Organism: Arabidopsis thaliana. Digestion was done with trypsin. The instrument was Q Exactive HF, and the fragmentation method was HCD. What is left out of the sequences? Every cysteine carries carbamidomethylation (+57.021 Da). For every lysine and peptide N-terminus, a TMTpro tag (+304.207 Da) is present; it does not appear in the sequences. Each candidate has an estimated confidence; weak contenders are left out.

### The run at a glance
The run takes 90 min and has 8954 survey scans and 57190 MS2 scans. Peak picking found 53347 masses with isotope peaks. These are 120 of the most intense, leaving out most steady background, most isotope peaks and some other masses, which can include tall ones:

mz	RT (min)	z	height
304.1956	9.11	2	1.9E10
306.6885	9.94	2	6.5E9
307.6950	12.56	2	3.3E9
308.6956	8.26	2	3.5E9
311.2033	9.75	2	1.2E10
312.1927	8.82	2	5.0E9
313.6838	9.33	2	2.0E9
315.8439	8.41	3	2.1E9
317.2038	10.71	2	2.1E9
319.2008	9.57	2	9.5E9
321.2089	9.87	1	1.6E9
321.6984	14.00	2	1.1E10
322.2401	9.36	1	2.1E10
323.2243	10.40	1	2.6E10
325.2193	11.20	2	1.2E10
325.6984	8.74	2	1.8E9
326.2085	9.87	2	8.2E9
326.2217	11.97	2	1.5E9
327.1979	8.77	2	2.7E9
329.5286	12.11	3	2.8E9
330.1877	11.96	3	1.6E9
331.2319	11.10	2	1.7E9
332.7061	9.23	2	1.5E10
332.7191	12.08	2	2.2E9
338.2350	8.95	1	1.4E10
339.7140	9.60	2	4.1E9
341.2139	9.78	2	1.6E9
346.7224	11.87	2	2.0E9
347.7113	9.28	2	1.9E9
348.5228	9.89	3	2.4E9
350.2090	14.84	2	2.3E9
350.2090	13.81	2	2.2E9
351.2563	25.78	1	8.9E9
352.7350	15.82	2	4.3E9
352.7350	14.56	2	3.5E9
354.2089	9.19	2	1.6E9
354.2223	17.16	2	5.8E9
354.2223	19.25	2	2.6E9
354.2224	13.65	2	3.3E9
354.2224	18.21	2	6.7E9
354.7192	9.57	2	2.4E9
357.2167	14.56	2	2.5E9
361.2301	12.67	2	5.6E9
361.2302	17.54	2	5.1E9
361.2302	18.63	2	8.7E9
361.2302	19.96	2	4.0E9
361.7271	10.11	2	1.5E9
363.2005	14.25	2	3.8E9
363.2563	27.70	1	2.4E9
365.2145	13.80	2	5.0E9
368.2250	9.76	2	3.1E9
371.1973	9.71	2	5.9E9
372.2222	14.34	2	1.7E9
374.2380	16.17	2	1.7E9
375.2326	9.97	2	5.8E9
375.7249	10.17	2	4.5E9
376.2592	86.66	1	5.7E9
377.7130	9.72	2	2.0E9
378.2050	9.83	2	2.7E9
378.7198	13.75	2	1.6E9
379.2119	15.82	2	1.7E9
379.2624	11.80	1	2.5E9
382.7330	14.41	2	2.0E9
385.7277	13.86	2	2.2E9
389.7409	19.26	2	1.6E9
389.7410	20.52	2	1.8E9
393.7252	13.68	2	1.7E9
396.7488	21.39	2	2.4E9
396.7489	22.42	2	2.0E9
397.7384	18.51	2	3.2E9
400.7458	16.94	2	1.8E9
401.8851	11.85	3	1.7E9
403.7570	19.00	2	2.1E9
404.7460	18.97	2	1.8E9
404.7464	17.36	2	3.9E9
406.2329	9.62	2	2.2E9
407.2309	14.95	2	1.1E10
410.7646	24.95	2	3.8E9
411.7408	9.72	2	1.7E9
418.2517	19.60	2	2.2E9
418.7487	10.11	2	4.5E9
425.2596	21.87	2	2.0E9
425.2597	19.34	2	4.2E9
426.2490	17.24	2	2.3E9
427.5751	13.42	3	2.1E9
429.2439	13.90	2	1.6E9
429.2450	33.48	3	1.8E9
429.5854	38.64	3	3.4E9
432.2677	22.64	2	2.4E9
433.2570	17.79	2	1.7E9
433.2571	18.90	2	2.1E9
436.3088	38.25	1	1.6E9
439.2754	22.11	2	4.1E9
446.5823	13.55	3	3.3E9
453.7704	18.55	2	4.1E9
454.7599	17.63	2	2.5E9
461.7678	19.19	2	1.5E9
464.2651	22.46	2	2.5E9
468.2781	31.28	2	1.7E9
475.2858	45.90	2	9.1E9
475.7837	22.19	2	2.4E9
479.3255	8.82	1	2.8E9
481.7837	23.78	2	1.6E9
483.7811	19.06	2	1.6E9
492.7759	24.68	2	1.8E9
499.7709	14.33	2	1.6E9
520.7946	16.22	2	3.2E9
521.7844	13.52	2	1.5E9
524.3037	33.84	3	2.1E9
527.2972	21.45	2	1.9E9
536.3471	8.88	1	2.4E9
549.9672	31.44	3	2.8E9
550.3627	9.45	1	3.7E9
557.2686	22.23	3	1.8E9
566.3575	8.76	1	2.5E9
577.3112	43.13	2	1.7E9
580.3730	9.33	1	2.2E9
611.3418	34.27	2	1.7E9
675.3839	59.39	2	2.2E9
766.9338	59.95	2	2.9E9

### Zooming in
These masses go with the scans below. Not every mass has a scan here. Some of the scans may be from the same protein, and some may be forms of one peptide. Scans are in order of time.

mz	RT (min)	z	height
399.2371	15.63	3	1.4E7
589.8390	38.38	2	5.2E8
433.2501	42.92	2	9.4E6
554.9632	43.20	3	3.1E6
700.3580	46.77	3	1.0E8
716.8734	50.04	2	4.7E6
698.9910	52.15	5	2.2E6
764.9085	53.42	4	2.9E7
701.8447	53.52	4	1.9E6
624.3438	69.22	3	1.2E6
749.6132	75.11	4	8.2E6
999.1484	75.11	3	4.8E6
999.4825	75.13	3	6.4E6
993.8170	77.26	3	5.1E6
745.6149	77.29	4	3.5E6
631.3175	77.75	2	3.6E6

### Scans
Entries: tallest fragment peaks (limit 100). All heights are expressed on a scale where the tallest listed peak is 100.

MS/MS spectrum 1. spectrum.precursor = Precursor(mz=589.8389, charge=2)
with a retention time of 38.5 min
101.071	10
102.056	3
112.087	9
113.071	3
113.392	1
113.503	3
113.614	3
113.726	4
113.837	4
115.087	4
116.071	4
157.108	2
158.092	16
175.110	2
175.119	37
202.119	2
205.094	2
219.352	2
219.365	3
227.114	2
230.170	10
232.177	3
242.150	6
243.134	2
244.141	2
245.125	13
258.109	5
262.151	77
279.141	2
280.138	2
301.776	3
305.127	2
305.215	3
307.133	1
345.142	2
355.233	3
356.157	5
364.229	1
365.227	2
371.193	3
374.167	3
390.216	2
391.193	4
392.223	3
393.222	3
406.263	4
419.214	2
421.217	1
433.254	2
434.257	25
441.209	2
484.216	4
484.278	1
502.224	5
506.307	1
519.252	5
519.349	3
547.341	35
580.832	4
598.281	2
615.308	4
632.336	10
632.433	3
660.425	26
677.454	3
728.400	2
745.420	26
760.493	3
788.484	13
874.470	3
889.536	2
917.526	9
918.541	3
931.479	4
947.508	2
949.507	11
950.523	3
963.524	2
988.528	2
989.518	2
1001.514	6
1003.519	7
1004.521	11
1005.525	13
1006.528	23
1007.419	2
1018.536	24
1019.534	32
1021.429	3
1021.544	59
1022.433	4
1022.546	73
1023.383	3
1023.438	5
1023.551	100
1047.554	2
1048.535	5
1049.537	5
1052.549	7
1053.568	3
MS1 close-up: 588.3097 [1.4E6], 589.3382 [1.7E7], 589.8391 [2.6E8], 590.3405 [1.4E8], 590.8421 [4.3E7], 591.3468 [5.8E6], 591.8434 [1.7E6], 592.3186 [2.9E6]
Putative IDs:
* EILQESR (confident, 99%)
Source protein: Heat shock protein 90-5, chloroplastic (HSP90-5, Q9SIF2) (or a close relative)
Matched peaks: 101.07 immonium Q; 102.06 immonium E; 112.09 immonium R-NH3; 157.11 y1-H2O; 158.09 y1-NH3; 175.12 y1; 244.14 y2-H2O; 245.13 y2-NH3; 262.15 y2; 305.22 cleaved tag; 345.14 QES internal; 355.23 ILQ internal; 371.19 LQE internal; 374.17 y3-NH3; 391.19 y3; 406.26 a1; 434.26 b1; 484.28 ILQE internal; 502.22 y4-NH3; 519.25 y4; 519.35 a2; 547.34 b2; 580.83 precursor-H2O^2+; 615.31 y5-NH3; 632.34 y5; 632.43 a3; 660.43 b3; 728.40 y6-NH3; 745.42 y6; 760.49 a4; 788.48 b4; 889.54 a5; 917.53 b5

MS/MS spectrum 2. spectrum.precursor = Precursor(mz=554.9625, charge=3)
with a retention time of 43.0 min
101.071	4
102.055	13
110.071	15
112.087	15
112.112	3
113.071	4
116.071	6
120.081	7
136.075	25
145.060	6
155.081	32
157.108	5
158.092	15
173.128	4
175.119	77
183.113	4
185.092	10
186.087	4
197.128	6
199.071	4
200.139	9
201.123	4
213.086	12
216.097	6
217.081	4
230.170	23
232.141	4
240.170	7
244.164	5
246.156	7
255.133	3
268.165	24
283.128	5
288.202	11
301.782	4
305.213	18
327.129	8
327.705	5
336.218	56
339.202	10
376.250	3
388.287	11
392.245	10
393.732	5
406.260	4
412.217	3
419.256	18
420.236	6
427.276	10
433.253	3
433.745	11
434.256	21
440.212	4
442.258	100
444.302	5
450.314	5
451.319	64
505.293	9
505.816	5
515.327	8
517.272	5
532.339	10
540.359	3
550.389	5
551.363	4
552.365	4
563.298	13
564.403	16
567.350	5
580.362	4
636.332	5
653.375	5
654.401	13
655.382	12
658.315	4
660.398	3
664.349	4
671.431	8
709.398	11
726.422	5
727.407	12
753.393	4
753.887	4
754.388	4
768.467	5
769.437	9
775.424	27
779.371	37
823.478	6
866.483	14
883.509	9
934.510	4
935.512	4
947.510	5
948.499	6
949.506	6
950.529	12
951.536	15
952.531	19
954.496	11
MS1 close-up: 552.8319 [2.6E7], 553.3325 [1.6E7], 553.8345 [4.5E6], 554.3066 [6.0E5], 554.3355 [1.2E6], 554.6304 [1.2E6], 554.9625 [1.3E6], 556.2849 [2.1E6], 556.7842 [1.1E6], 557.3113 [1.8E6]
Putative IDs:
* EETDPDNILRR picked at isotope +1 (confident, 99%)
Source protein: Heat shock protein 90-5, chloroplastic (HSP90-5, Q9SIF2)
Matched peaks: 102.06 immonium E; 112.09 immonium R-NH3; 157.11 y1-H2O; 158.09 y1-NH3; 175.12 y1; 305.21 cleaved tag; 327.13 PDN internal; 327.71 y5-NH3^2+; 336.22 y5^2+; 393.73 y6^2+; 406.26 a1; 427.28 y3-NH3; 433.25 y7-H2O^2+; 433.75 y7-NH3^2+; 434.26 b1; 440.21 PDNI internal; 442.26 y7^2+; 444.30 y3; 540.36 y4-NH3; 563.30 b2; 654.40 y5-NH3; 664.35 b3; 671.43 y5; 709.40 PDNILR internal; 769.44 y6-NH3; 779.37 b4; 866.48 y7-NH3; 883.51 y7

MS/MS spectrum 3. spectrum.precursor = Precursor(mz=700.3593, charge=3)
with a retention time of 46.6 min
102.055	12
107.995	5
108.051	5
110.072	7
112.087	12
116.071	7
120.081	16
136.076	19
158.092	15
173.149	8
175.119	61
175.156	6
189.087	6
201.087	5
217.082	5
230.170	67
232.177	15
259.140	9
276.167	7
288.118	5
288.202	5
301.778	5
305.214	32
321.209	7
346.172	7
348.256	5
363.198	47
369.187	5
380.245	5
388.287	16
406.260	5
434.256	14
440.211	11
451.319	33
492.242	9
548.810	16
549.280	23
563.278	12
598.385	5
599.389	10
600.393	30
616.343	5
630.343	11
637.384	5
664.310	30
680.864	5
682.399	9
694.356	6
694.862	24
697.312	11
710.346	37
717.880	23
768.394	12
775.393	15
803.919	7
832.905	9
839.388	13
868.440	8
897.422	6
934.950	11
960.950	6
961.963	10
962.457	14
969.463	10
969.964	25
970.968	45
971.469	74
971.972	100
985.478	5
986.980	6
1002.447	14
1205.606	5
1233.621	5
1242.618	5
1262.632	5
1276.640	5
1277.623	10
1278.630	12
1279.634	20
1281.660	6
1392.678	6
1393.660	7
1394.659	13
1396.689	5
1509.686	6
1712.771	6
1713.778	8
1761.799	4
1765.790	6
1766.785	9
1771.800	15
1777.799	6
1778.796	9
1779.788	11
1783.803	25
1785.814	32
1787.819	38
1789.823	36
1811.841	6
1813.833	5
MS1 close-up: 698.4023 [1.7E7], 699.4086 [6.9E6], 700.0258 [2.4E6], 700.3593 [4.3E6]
Putative IDs:
* EDDKYEFAESTR picked at isotope +1 (confident, 99%)
Source protein: Heat shock protein 90-5, chloroplastic (HSP90-5, Q9SIF2)
Matched peaks: 102.06 immonium E; 112.09 immonium R-NH3; 120.08 immonium F; 136.08 immonium Y; 158.09 y1-NH3; 175.12 y1; 259.14 y2-NH3; 276.17 y2; 288.12 AES internal; 305.21 cleaved tag; 346.17 y3-NH3; 363.20 y3; 406.26 a1; 434.26 b1; 492.24 y4; 548.81 b4^2+; 549.28 b2; 563.28 y5; 630.34 b5^2+; 664.31 b3; 694.86 b6^2+; 710.35 y6; 717.88 y9^2+; 768.39 b7^2+; 775.39 y10^2+; 803.92 b8^2+; 832.91 y11^2+; 839.39 y7; 868.44 b9^2+; 1002.45 y8

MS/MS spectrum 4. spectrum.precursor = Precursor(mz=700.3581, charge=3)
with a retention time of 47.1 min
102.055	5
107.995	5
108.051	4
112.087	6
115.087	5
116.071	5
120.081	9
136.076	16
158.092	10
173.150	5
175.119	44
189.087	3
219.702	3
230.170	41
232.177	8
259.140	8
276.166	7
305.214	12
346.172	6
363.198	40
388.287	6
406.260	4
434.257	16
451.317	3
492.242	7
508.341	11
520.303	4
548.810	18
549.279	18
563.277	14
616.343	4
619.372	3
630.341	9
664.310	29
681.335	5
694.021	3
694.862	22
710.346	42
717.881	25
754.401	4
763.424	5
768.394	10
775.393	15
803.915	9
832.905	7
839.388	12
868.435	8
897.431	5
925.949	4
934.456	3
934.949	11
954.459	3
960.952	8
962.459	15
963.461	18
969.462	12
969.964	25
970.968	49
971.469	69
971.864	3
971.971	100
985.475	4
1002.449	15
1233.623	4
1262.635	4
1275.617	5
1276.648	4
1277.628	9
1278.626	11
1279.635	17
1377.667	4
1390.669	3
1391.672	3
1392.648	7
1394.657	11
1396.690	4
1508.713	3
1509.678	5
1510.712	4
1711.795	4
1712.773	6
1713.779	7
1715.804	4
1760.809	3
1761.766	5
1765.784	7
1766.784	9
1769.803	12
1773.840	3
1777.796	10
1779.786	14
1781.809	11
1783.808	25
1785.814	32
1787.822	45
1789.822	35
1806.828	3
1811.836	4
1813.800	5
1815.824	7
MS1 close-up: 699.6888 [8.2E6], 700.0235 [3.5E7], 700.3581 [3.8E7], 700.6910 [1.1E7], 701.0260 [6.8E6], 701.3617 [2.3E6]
Putative IDs:
* EDDKYEFAESTR picked at isotope +1 (confident, 99%)
Source protein: Heat shock protein 90-5, chloroplastic (HSP90-5, Q9SIF2)
Matched peaks: 102.06 immonium E; 112.09 immonium R-NH3; 120.08 immonium F; 136.08 immonium Y; 158.09 y1-NH3; 175.12 y1; 259.14 y2-NH3; 276.17 y2; 305.21 cleaved tag; 346.17 y3-NH3; 363.20 y3; 406.26 a1; 434.26 b1; 492.24 y4; 548.81 b4^2+; 549.28 b2; 563.28 y5; 630.34 b5^2+; 664.31 b3; 694.02 precursor-H2O^3+; 694.86 b6^2+; 710.35 y6; 717.88 y9^2+; 768.39 b7^2+; 775.39 y10^2+; 803.92 b8^2+; 832.91 y11^2+; 839.39 y7; 868.44 b9^2+; 1002.45 y8

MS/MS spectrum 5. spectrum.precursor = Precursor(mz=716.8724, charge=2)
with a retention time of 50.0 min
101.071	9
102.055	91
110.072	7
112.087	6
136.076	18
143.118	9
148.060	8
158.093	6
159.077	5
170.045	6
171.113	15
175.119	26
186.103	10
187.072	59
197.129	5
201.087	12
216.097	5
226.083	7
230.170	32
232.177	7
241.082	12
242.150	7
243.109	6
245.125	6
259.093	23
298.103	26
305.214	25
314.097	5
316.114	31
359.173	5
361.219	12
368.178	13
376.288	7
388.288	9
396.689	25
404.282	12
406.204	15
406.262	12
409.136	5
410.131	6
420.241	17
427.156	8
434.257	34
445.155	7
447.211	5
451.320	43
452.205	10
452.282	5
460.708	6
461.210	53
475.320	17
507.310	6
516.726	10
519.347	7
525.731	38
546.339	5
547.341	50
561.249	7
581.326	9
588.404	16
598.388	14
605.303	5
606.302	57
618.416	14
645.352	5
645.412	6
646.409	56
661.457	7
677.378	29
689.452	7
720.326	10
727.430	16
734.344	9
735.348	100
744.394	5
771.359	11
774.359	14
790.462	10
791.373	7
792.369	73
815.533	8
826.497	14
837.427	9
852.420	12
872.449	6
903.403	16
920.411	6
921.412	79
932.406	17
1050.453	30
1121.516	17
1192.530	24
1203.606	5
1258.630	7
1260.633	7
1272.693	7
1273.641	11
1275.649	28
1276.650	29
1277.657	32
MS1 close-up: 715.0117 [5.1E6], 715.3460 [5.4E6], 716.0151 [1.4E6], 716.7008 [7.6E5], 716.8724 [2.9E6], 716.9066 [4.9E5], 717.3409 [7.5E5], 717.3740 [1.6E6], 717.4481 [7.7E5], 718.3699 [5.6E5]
Putative IDs:
* FEYQAEVSR (fairly confident, 90%)
Source protein: Heat shock protein 90-5, chloroplastic (HSP90-5, Q9SIF2) (or a close relative)
Matched peaks: 101.07 immonium Q; 102.06 immonium E; 112.09 immonium R-NH3; 136.08 immonium Y; 158.09 y1-NH3; 175.12 y1; 245.13 y2-NH3; 305.21 cleaved tag; 361.22 y3; 452.28 b1; 581.33 b2; 744.39 b3; 852.42 y7; 872.45 b4; 1258.63 b8

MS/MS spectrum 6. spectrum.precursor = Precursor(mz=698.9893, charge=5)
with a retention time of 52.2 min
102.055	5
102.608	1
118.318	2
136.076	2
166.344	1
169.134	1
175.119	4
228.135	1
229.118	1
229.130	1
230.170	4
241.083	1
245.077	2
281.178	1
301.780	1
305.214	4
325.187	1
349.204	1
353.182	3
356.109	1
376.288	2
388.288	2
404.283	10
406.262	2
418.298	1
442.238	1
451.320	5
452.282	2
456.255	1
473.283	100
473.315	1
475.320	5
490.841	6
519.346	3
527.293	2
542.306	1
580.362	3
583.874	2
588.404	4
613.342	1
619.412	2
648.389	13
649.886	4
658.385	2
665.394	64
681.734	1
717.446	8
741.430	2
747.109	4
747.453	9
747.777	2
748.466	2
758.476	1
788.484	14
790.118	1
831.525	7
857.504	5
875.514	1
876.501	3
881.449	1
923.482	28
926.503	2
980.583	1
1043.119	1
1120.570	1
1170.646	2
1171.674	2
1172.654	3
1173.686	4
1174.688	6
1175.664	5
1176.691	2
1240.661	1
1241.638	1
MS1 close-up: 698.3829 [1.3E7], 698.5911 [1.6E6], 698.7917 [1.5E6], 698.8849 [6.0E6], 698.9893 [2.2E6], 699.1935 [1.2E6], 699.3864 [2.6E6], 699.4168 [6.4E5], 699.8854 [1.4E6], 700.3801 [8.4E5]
Putative IDs:
* TIEVEEDEPVKEGEEGEPKK picked at isotope +3 (fairly confident, 90%)
Source protein: Heat shock protein 90-5, chloroplastic (HSP90-5, Q9SIF2)
Matched peaks: 102.06 immonium E; 305.21 cleaved tag; 406.26 b1; 451.32 y1; 490.84 y3^2+; 519.35 b2; 583.87 y5^2+; 648.39 b3; 681.73 y10^3+; 741.43 y8^2+; 747.11 y12^3+; 747.45 b4; 790.12 y13^3+; 876.50 b5; 1120.57 b7

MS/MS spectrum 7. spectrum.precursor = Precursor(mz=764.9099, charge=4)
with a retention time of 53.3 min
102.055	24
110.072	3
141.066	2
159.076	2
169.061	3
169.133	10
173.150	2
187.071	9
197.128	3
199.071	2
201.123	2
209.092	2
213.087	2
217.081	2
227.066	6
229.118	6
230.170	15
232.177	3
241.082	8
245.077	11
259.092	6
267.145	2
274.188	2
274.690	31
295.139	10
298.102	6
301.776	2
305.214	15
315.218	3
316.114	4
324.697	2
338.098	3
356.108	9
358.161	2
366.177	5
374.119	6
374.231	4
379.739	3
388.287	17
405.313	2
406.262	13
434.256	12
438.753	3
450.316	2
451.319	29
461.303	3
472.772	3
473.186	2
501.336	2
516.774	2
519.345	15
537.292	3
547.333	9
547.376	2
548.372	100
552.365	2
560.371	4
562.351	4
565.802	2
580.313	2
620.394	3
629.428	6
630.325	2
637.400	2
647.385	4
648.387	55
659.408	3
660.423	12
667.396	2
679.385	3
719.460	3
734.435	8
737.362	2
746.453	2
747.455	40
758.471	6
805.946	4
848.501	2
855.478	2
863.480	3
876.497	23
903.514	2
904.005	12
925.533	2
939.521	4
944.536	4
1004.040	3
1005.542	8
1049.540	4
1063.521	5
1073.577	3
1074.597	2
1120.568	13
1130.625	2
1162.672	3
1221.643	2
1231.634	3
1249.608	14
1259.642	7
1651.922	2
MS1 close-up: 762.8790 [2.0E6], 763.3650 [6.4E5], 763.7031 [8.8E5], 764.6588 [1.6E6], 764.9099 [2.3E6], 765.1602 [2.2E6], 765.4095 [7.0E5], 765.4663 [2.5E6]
Putative IDs:
* TIEVEEDEPVKEGEEGEPK picked at isotope +1 (confident, 99%)
Source protein: Heat shock protein 90-5, chloroplastic (HSP90-5, Q9SIF2)
Matched peaks: 102.06 immonium E; 159.08 EG-CO internal; 169.06 EG-H2O internal; 169.13 PV-CO internal; 187.07 EG internal; 197.13 PV internal; 201.12 EV-CO internal; 217.08 ED-CO internal; 227.07 ED-H2O internal; 229.12 EV internal; 241.08 EE-H2O internal; 245.08 ED internal; 259.09 EE internal; 274.69 y2^2+; 298.10 EGE-H2O internal; 305.21 cleaved tag; 316.11 EGE internal; 356.11 EED-H2O internal; 358.16 EVE internal; 374.12 EED internal; 406.26 b1; 451.32 y1; 473.19 VEED internal; 501.34 b2-H2O; 519.35 b2; 548.37 y2; 562.35 KE internal; 620.39 a3; 629.43 PVK internal; 648.39 b3; 659.41 y3-H2O; 719.46 a4; 734.44 y4; 747.46 b4; 758.47 EPVK internal; 805.95 y9^2+; 848.50 a5; 855.48 y10^2+; 863.48 y5; 876.50 b5; 904.01 y11^2+; 939.52 b11^2+; 944.54 PVKEGE internal; 1004.04 b12^2+; 1005.54 b6; 1049.54 y7; 1120.57 b7; 1249.61 b8

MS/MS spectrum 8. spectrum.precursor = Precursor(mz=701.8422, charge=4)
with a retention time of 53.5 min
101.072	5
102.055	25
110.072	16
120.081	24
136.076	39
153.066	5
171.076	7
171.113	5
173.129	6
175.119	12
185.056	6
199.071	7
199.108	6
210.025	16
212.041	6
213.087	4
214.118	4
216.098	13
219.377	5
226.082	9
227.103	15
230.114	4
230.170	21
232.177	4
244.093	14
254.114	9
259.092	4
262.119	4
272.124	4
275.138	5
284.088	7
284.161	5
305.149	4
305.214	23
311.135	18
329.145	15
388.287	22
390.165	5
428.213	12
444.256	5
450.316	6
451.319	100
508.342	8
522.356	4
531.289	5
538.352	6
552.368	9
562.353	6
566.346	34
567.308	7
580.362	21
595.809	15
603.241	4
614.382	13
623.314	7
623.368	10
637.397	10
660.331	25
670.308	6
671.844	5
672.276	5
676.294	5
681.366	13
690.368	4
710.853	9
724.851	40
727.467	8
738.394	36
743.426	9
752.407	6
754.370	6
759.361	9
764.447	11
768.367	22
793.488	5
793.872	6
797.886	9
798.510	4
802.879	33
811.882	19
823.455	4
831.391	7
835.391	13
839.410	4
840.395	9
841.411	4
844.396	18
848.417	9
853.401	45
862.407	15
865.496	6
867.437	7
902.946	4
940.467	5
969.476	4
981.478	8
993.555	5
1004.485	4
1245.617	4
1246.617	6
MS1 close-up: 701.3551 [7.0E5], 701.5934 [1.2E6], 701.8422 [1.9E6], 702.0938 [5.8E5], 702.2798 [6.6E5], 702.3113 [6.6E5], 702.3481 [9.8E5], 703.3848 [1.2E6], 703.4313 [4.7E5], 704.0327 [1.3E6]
Putative IDs:
* WGRVEEEEESSTVNEGDDK picked at isotope +1 (confident, 98%)
Source protein: Heat shock protein 90-5, chloroplastic (HSP90-5, Q9SIF2)
Matched peaks: 102.06 immonium E; 305.21 cleaved tag; 451.32 y1; 531.29 b6^2+; 566.35 y2; 595.81 b7^2+; 660.33 b8^2+; 681.37 y3; 724.85 b9^2+; 738.39 y4; 759.36 b10-H2O^2+; 768.37 b10^2+; 802.88 b11-H2O^2+; 811.88 b11^2+; 853.40 b12-H2O^2+; 862.41 b12^2+; 867.44 y5; 981.48 y6

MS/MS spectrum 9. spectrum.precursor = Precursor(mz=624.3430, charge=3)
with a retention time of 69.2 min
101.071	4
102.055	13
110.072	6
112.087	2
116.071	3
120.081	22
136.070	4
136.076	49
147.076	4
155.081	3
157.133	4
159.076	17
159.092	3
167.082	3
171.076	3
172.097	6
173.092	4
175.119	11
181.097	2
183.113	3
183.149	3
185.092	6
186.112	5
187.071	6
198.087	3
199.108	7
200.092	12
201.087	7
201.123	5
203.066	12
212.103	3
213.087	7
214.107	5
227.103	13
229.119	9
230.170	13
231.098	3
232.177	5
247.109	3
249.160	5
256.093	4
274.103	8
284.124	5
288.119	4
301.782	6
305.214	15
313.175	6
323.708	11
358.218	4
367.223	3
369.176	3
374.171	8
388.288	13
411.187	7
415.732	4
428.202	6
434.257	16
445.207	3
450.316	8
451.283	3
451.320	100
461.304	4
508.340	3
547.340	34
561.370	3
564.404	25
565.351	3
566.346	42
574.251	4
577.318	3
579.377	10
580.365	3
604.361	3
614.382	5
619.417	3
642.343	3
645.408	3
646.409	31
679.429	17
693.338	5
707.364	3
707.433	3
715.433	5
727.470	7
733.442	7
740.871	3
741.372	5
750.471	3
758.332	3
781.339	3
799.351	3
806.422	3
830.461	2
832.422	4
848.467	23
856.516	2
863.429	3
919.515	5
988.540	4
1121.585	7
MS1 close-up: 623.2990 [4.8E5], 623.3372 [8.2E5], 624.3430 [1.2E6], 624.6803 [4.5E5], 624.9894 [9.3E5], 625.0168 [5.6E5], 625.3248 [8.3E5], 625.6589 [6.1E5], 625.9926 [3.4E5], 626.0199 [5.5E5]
Putative IDs:
* ELVSN[+0.9840]ASDALDK (confident, 99%)
Source protein: Heat shock protein 90-5, chloroplastic (HSP90-5, Q9SIF2)
Matched peaks: 102.06 immonium E; 256.09 SN[+0.9840]A-H2O internal; 274.10 SN[+0.9840]A internal; 305.21 cleaved tag; 367.22 y4-NH3^2+; 434.26 b1; 451.32 y1; 547.34 b2; 566.35 y2; 646.41 b3; 679.43 y3; 715.43 b4-H2O; 733.44 b4; 750.47 y4; 830.46 b5-H2O; 848.47 b5

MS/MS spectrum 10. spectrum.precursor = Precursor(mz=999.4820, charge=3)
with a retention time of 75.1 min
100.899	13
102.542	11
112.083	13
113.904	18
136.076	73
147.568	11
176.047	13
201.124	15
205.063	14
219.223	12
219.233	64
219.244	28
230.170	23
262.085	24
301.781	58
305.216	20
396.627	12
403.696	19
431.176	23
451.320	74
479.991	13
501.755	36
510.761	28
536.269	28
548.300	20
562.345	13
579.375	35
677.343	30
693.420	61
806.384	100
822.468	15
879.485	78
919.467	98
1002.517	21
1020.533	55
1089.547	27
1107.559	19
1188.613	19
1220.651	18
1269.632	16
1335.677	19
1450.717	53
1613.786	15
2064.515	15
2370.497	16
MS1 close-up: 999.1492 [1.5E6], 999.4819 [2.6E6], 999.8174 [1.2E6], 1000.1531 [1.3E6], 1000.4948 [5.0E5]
Putative IDs:
* NEEELTSLDDYIENM[+15.9949]GENQK picked at isotope +1 (fairly confident, 90%)
* NEEELTSLDDYIEN[+0.9840]M[+15.9949]GENQK (doubtful, 5%)
Source protein: Heat shock protein 90-5, chloroplastic (HSP90-5, Q9SIF2)
Matched peaks under the best match: 136.08 immonium Y; 201.12 SL internal; 205.06 M[+15.9949]G internal; 262.09 NM[+15.9949] internal; 305.22 cleaved tag; 431.18 SLDD internal; 451.32 y1; 548.30 b2; 562.35 y2-NH3; 579.38 y2; 677.34 b3; 693.42 y3; 806.38 b4; 822.47 y4; 879.49 y5; 919.47 b5; 1002.52 b6-H2O; 1020.53 b6; 1089.55 b7-H2O; 1107.56 b7; 1220.65 b8; 1335.68 b9

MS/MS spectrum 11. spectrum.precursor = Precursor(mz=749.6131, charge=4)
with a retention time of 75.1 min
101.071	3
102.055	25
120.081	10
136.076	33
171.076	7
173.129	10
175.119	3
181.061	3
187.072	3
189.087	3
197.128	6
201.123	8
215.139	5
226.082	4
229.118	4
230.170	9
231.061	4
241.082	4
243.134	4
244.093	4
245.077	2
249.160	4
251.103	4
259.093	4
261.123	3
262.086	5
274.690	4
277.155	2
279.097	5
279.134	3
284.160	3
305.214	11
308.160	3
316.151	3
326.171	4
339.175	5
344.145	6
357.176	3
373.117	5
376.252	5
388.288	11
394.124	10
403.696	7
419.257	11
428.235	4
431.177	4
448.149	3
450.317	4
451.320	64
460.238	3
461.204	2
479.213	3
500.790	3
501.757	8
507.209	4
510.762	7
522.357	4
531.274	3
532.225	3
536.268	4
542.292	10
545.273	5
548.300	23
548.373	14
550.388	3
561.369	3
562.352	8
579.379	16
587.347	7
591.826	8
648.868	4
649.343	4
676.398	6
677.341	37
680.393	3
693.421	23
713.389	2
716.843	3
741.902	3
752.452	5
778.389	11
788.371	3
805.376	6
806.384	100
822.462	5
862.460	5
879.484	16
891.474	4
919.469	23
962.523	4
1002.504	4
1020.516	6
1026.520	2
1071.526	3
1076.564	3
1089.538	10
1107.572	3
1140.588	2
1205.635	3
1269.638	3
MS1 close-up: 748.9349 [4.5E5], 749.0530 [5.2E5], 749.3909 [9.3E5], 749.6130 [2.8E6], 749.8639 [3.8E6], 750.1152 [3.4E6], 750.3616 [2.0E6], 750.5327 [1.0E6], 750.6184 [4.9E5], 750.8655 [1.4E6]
Putative IDs:
* NEEELTSLDDYIENM[+15.9949]GENQK (confident, 99%)
Source protein: Heat shock protein 90-5, chloroplastic (HSP90-5, Q9SIF2)
Matched peaks: 101.07 immonium Q; 102.06 immonium E; 136.08 immonium Y; 171.08 TS-H2O internal; 173.13 SL-CO internal; 187.07 GE internal; 189.09 TS internal; 197.13 LT-H2O internal; 201.12 SL internal; 215.14 LT internal; 226.08 EN-H2O internal; 229.12 LD internal; 231.06 DD internal; 241.08 EE-H2O internal; 243.13 EL internal; 244.09 EN internal; 249.16 YI-CO internal; 251.10 DY-CO internal; 259.09 EE internal; 262.09 NM[+15.9949] internal; 277.16 YI internal; 279.10 DY internal; 305.21 cleaved tag; 316.15 SLD internal; 344.15 LDD internal; 357.18 IEN internal; 394.12 DDY internal; 419.26 b1; 431.18 SLDD internal; 448.15 ENM[+15.9949]G internal; 451.32 y1; 507.21 LDDY internal; 531.27 b2-NH3; 548.30 b2; 561.37 y2-H2O; 562.35 y2-NH3; 579.38 y2; 649.34 a3; 676.40 y3-NH3; 677.34 b3; 693.42 y3; 778.39 a4; 788.37 b4-H2O; 806.38 b4; 822.46 y4; 862.46 y5-NH3; 879.48 y5; 891.47 a5; 919.47 b5; 962.52 y6-CH4SO; 1002.50 b6-H2O; 1020.52 b6; 1026.52 y6; 1076.56 y7-CH4SO; 1089.54 b7-H2O

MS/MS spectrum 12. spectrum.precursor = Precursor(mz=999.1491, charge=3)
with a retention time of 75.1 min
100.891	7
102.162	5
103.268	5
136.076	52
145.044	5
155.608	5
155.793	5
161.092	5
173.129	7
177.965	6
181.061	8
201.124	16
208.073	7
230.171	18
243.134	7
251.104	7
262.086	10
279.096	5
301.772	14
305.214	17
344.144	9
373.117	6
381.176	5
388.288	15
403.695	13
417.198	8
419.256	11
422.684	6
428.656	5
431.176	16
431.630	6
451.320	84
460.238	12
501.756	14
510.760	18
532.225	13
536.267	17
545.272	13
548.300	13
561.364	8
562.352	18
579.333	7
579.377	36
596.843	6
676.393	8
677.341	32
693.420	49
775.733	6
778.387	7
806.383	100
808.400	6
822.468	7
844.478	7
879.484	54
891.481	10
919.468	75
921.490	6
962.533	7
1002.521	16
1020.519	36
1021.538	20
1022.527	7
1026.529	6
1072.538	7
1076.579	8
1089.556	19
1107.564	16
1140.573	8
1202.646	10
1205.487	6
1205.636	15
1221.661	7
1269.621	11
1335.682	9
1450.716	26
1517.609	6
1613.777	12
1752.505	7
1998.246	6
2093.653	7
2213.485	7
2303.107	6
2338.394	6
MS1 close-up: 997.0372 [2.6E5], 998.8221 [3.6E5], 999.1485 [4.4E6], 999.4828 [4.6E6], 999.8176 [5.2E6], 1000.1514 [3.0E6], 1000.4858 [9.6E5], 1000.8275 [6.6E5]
Same neutral mass as scan 11, in a different charge state and at about the same time. The peaks in common include that scan's b5, b6, y1, y2, y3, y4, y5 and y6.
Putative IDs:
* NEEELTSLDDYIENM[+15.9949]GENQK (confident, 99%)
Source protein: Heat shock protein 90-5, chloroplastic (HSP90-5, Q9SIF2)
Matched peaks: 136.08 immonium Y; 173.13 SL-CO internal; 201.12 SL internal; 243.13 EL internal; 251.10 DY-CO internal; 262.09 NM[+15.9949] internal; 279.10 DY internal; 305.21 cleaved tag; 344.14 LDD internal; 417.20 TSLD internal; 419.26 b1; 431.18 SLDD internal; 451.32 y1; 548.30 b2; 561.36 y2-H2O; 562.35 y2-NH3; 579.38 y2; 676.39 y3-NH3; 677.34 b3; 693.42 y3; 778.39 a4; 806.38 b4; 822.47 y4; 879.48 y5; 891.48 a5; 919.47 b5; 1002.52 b6-H2O; 1020.52 b6; 1026.53 y6; 1089.56 b7-H2O; 1107.56 b7; 1140.57 y7; 1202.65 b8-H2O; 1269.62 y8; 1335.68 b9; 1613.78 b11

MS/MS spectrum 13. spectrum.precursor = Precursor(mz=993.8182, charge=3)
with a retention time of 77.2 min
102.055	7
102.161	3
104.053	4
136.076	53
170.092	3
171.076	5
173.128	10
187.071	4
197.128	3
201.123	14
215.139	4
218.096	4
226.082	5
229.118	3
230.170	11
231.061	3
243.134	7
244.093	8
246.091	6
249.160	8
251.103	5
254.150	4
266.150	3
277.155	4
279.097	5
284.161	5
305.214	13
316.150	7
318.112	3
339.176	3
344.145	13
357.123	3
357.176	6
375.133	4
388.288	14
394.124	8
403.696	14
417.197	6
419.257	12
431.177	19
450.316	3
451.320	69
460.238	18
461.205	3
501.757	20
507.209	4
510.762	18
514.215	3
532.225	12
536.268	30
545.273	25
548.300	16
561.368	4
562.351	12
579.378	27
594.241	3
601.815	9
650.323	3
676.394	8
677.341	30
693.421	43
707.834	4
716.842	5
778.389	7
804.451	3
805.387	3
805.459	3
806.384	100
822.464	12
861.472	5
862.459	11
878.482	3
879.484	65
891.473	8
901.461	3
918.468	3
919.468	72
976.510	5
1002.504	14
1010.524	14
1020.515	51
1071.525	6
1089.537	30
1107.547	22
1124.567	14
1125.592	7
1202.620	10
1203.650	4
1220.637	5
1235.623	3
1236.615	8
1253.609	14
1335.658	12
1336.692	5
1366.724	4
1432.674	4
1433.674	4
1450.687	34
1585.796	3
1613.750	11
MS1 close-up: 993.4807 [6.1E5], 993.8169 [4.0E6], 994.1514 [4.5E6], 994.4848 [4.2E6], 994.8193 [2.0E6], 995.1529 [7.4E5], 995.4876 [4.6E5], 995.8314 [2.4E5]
Against scan 11, this peptide measures about 15.99 Da lighter. Recurring here: that scan's b4, b5, b6, y1, y2, y3, y4 and y5. Moved by the same mass: scan 11's y6 to 1010.52.
Putative IDs:
* NEEELTSLDDYIENMGENQK (confident, 99%)
Source protein: Heat shock protein 90-5, chloroplastic (HSP90-5, Q9SIF2)
Matched peaks: 102.06 immonium E; 104.05 immonium M; 136.08 immonium Y; 173.13 SL-CO internal; 187.07 GE internal; 197.13 LT-H2O internal; 201.12 SL internal; 215.14 LT internal; 218.10 NM-CO internal; 226.08 EN-H2O internal; 229.12 LD internal; 231.06 DD internal; 243.13 EL internal; 244.09 EN internal; 246.09 NM internal; 249.16 YI-CO internal; 251.10 DY-CO internal; 277.16 YI internal; 279.10 DY internal; 305.21 cleaved tag; 316.15 SLD internal; 318.11 MGE internal; 344.15 LDD internal; 357.12 ENM-H2O internal; 357.18 IEN internal; 375.13 ENM internal; 394.12 DDY internal; 417.20 TSLD internal; 419.26 b1; 431.18 SLDD internal; 451.32 y1; 507.21 LDDY internal; 548.30 b2; 561.37 y2-H2O; 562.35 y2-NH3; 579.38 y2; 676.39 y3-NH3; 677.34 b3; 693.42 y3; 778.39 a4; 804.45 y4-H2O; 805.46 y4-H2O 13C; 806.38 b4; 822.46 y4; 861.47 y5-H2O; 862.46 y5-NH3; 879.48 y5; 891.47 a5; 901.46 b5-H2O; 919.47 b5; 1002.50 b6-H2O; 1010.52 y6; 1020.52 b6; 1089.54 b7-H2O; 1107.55 b7; 1124.57 y7; 1202.62 b8-H2O; 1220.64 b8; 1253.61 y8; 1335.66 b9; 1432.67 b10-H2O; 1433.67 b10-H2O 13C; 1450.69 b10; 1613.75 b11

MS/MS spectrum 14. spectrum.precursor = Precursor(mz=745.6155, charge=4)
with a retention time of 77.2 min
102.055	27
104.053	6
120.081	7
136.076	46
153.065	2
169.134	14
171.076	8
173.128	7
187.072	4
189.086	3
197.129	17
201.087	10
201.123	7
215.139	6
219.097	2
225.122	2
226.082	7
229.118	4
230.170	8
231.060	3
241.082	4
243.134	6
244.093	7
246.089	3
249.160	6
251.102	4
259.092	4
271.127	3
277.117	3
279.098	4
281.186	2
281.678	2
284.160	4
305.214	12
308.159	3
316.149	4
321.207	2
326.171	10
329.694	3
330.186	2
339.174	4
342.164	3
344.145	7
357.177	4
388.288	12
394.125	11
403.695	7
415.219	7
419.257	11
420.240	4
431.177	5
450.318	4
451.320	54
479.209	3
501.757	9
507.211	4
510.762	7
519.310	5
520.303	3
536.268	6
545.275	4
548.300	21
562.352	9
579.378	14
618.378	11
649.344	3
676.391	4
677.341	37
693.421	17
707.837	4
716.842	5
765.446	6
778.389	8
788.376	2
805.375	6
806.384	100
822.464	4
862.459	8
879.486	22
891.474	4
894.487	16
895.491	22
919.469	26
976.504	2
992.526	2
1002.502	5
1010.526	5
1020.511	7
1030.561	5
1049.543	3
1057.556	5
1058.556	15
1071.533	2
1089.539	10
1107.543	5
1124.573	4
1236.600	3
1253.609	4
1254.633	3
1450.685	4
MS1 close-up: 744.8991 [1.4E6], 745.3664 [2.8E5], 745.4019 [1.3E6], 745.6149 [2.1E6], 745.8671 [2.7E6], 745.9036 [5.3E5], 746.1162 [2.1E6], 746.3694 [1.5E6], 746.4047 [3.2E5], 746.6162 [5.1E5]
Same neutral mass as scan 13, in a different charge state and at about the same time. Shared peaks include that scan's y1, y2, y3, y4, y5, y6, y7 and y8.
Putative IDs:
* NEEELTSLDDYIENMGENQK (confident, 99%)
Source protein: Heat shock protein 90-5, chloroplastic (HSP90-5, Q9SIF2)
Matched peaks: 102.06 immonium E; 104.05 immonium M; 136.08 immonium Y; 171.08 TS-H2O internal; 173.13 SL-CO internal; 187.07 GE internal; 189.09 TS internal; 197.13 LT-H2O internal; 201.12 SL internal; 215.14 LT internal; 225.12 EL-H2O internal; 226.08 EN-H2O internal; 229.12 LD internal; 231.06 DD internal; 241.08 EE-H2O internal; 243.13 EL internal; 244.09 EN internal; 246.09 NM internal; 251.10 DY-CO internal; 259.09 EE internal; 279.10 DY internal; 281.68 y2-NH3^2+; 305.21 cleaved tag; 316.15 SLD internal; 344.15 LDD internal; 357.18 IEN internal; 394.13 DDY internal; 419.26 b1; 431.18 SLDD internal; 451.32 y1; 507.21 LDDY internal; 520.30 a2; 548.30 b2; 562.35 y2-NH3; 579.38 y2; 649.34 a3; 676.39 y3-NH3; 677.34 b3; 693.42 y3; 778.39 a4; 788.38 b4-H2O; 806.38 b4; 822.46 y4; 862.46 y5-NH3; 879.49 y5; 891.47 a5; 919.47 b5; 992.53 a6; 1002.50 b6-H2O; 1010.53 y6; 1020.51 b6; 1089.54 b7-H2O; 1107.54 b7; 1124.57 y7; 1253.61 y8; 1450.69 b10

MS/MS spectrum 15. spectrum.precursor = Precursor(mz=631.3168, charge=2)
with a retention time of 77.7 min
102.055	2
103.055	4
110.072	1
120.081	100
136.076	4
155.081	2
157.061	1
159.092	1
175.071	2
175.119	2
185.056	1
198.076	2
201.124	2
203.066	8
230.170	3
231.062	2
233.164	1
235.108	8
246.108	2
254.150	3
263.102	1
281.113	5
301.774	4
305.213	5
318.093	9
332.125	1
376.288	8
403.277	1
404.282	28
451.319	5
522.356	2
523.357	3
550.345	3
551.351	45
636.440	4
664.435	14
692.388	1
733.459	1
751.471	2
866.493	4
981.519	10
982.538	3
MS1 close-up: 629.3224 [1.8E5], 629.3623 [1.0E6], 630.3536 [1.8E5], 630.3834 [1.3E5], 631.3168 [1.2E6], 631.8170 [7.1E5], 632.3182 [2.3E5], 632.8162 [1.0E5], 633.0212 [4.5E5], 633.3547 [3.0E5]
Putative IDs:
* VFISDDFD (confident, 99%)
Source protein: Heat shock protein 90-5, chloroplastic (HSP90-5, Q9SIF2) (or a close relative)
Matched peaks: 120.08 immonium F; 175.07 SD-CO internal; 185.06 SD-H2O internal; 201.12 IS internal; 203.07 SD internal; 231.06 DD internal; 263.10 y2-H2O; 281.11 y2; 305.21 cleaved tag; 318.09 SDD internal; 376.29 a1; 404.28 b1; 523.36 a2; 551.35 b2; 636.44 a3; 664.44 b3; 733.46 b4-H2O; 751.47 b4; 866.49 b5; 981.52 b6

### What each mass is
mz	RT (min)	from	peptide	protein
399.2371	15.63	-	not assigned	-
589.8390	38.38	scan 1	EILQESR	HSP90-5 (or a close relative)
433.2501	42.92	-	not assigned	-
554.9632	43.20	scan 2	EETDPDNILRR picked at isotope +1	HSP90-5
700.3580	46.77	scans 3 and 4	EDDKYEFAESTR picked at isotope +1	HSP90-5
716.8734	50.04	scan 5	FEYQAEVSR	HSP90-5 (or a close relative)
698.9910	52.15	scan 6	TIEVEEDEPVKEGEEGEPKK picked at isotope +3	HSP90-5
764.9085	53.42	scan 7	TIEVEEDEPVKEGEEGEPK picked at isotope +1	HSP90-5
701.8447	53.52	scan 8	WGRVEEEEESSTVNEGDDK picked at isotope +1	HSP90-5
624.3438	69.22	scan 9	ELVSN[+0.9840]ASDALDK	HSP90-5
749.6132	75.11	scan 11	NEEELTSLDDYIENM[+15.9949]GENQK	HSP90-5
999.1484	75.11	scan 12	NEEELTSLDDYIENM[+15.9949]GENQK	HSP90-5
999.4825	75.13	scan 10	NEEELTSLDDYIENM[+15.9949]GENQK picked at isotope +1	HSP90-5
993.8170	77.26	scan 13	NEEELTSLDDYIENMGENQK	HSP90-5
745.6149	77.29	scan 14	NEEELTSLDDYIENMGENQK	HSP90-5
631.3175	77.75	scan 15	VFISDDFD	HSP90-5 (or a close relative)

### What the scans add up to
- Scans 1, 2, 3, 4, 5, 6, 7, 8, 9, 10, 11, 12, 13, 14 and 15: 10 peptides of Heat shock protein 90-5, chloroplastic (HSP90-5, Q9SIF2). These scans cover residues 79-87, 106-117, 239-249, 259-270, 295-314, 408-415, 442-448, 513-532 and 741-759 of its 780 residues. 3 of the peptides could also come from a close relative.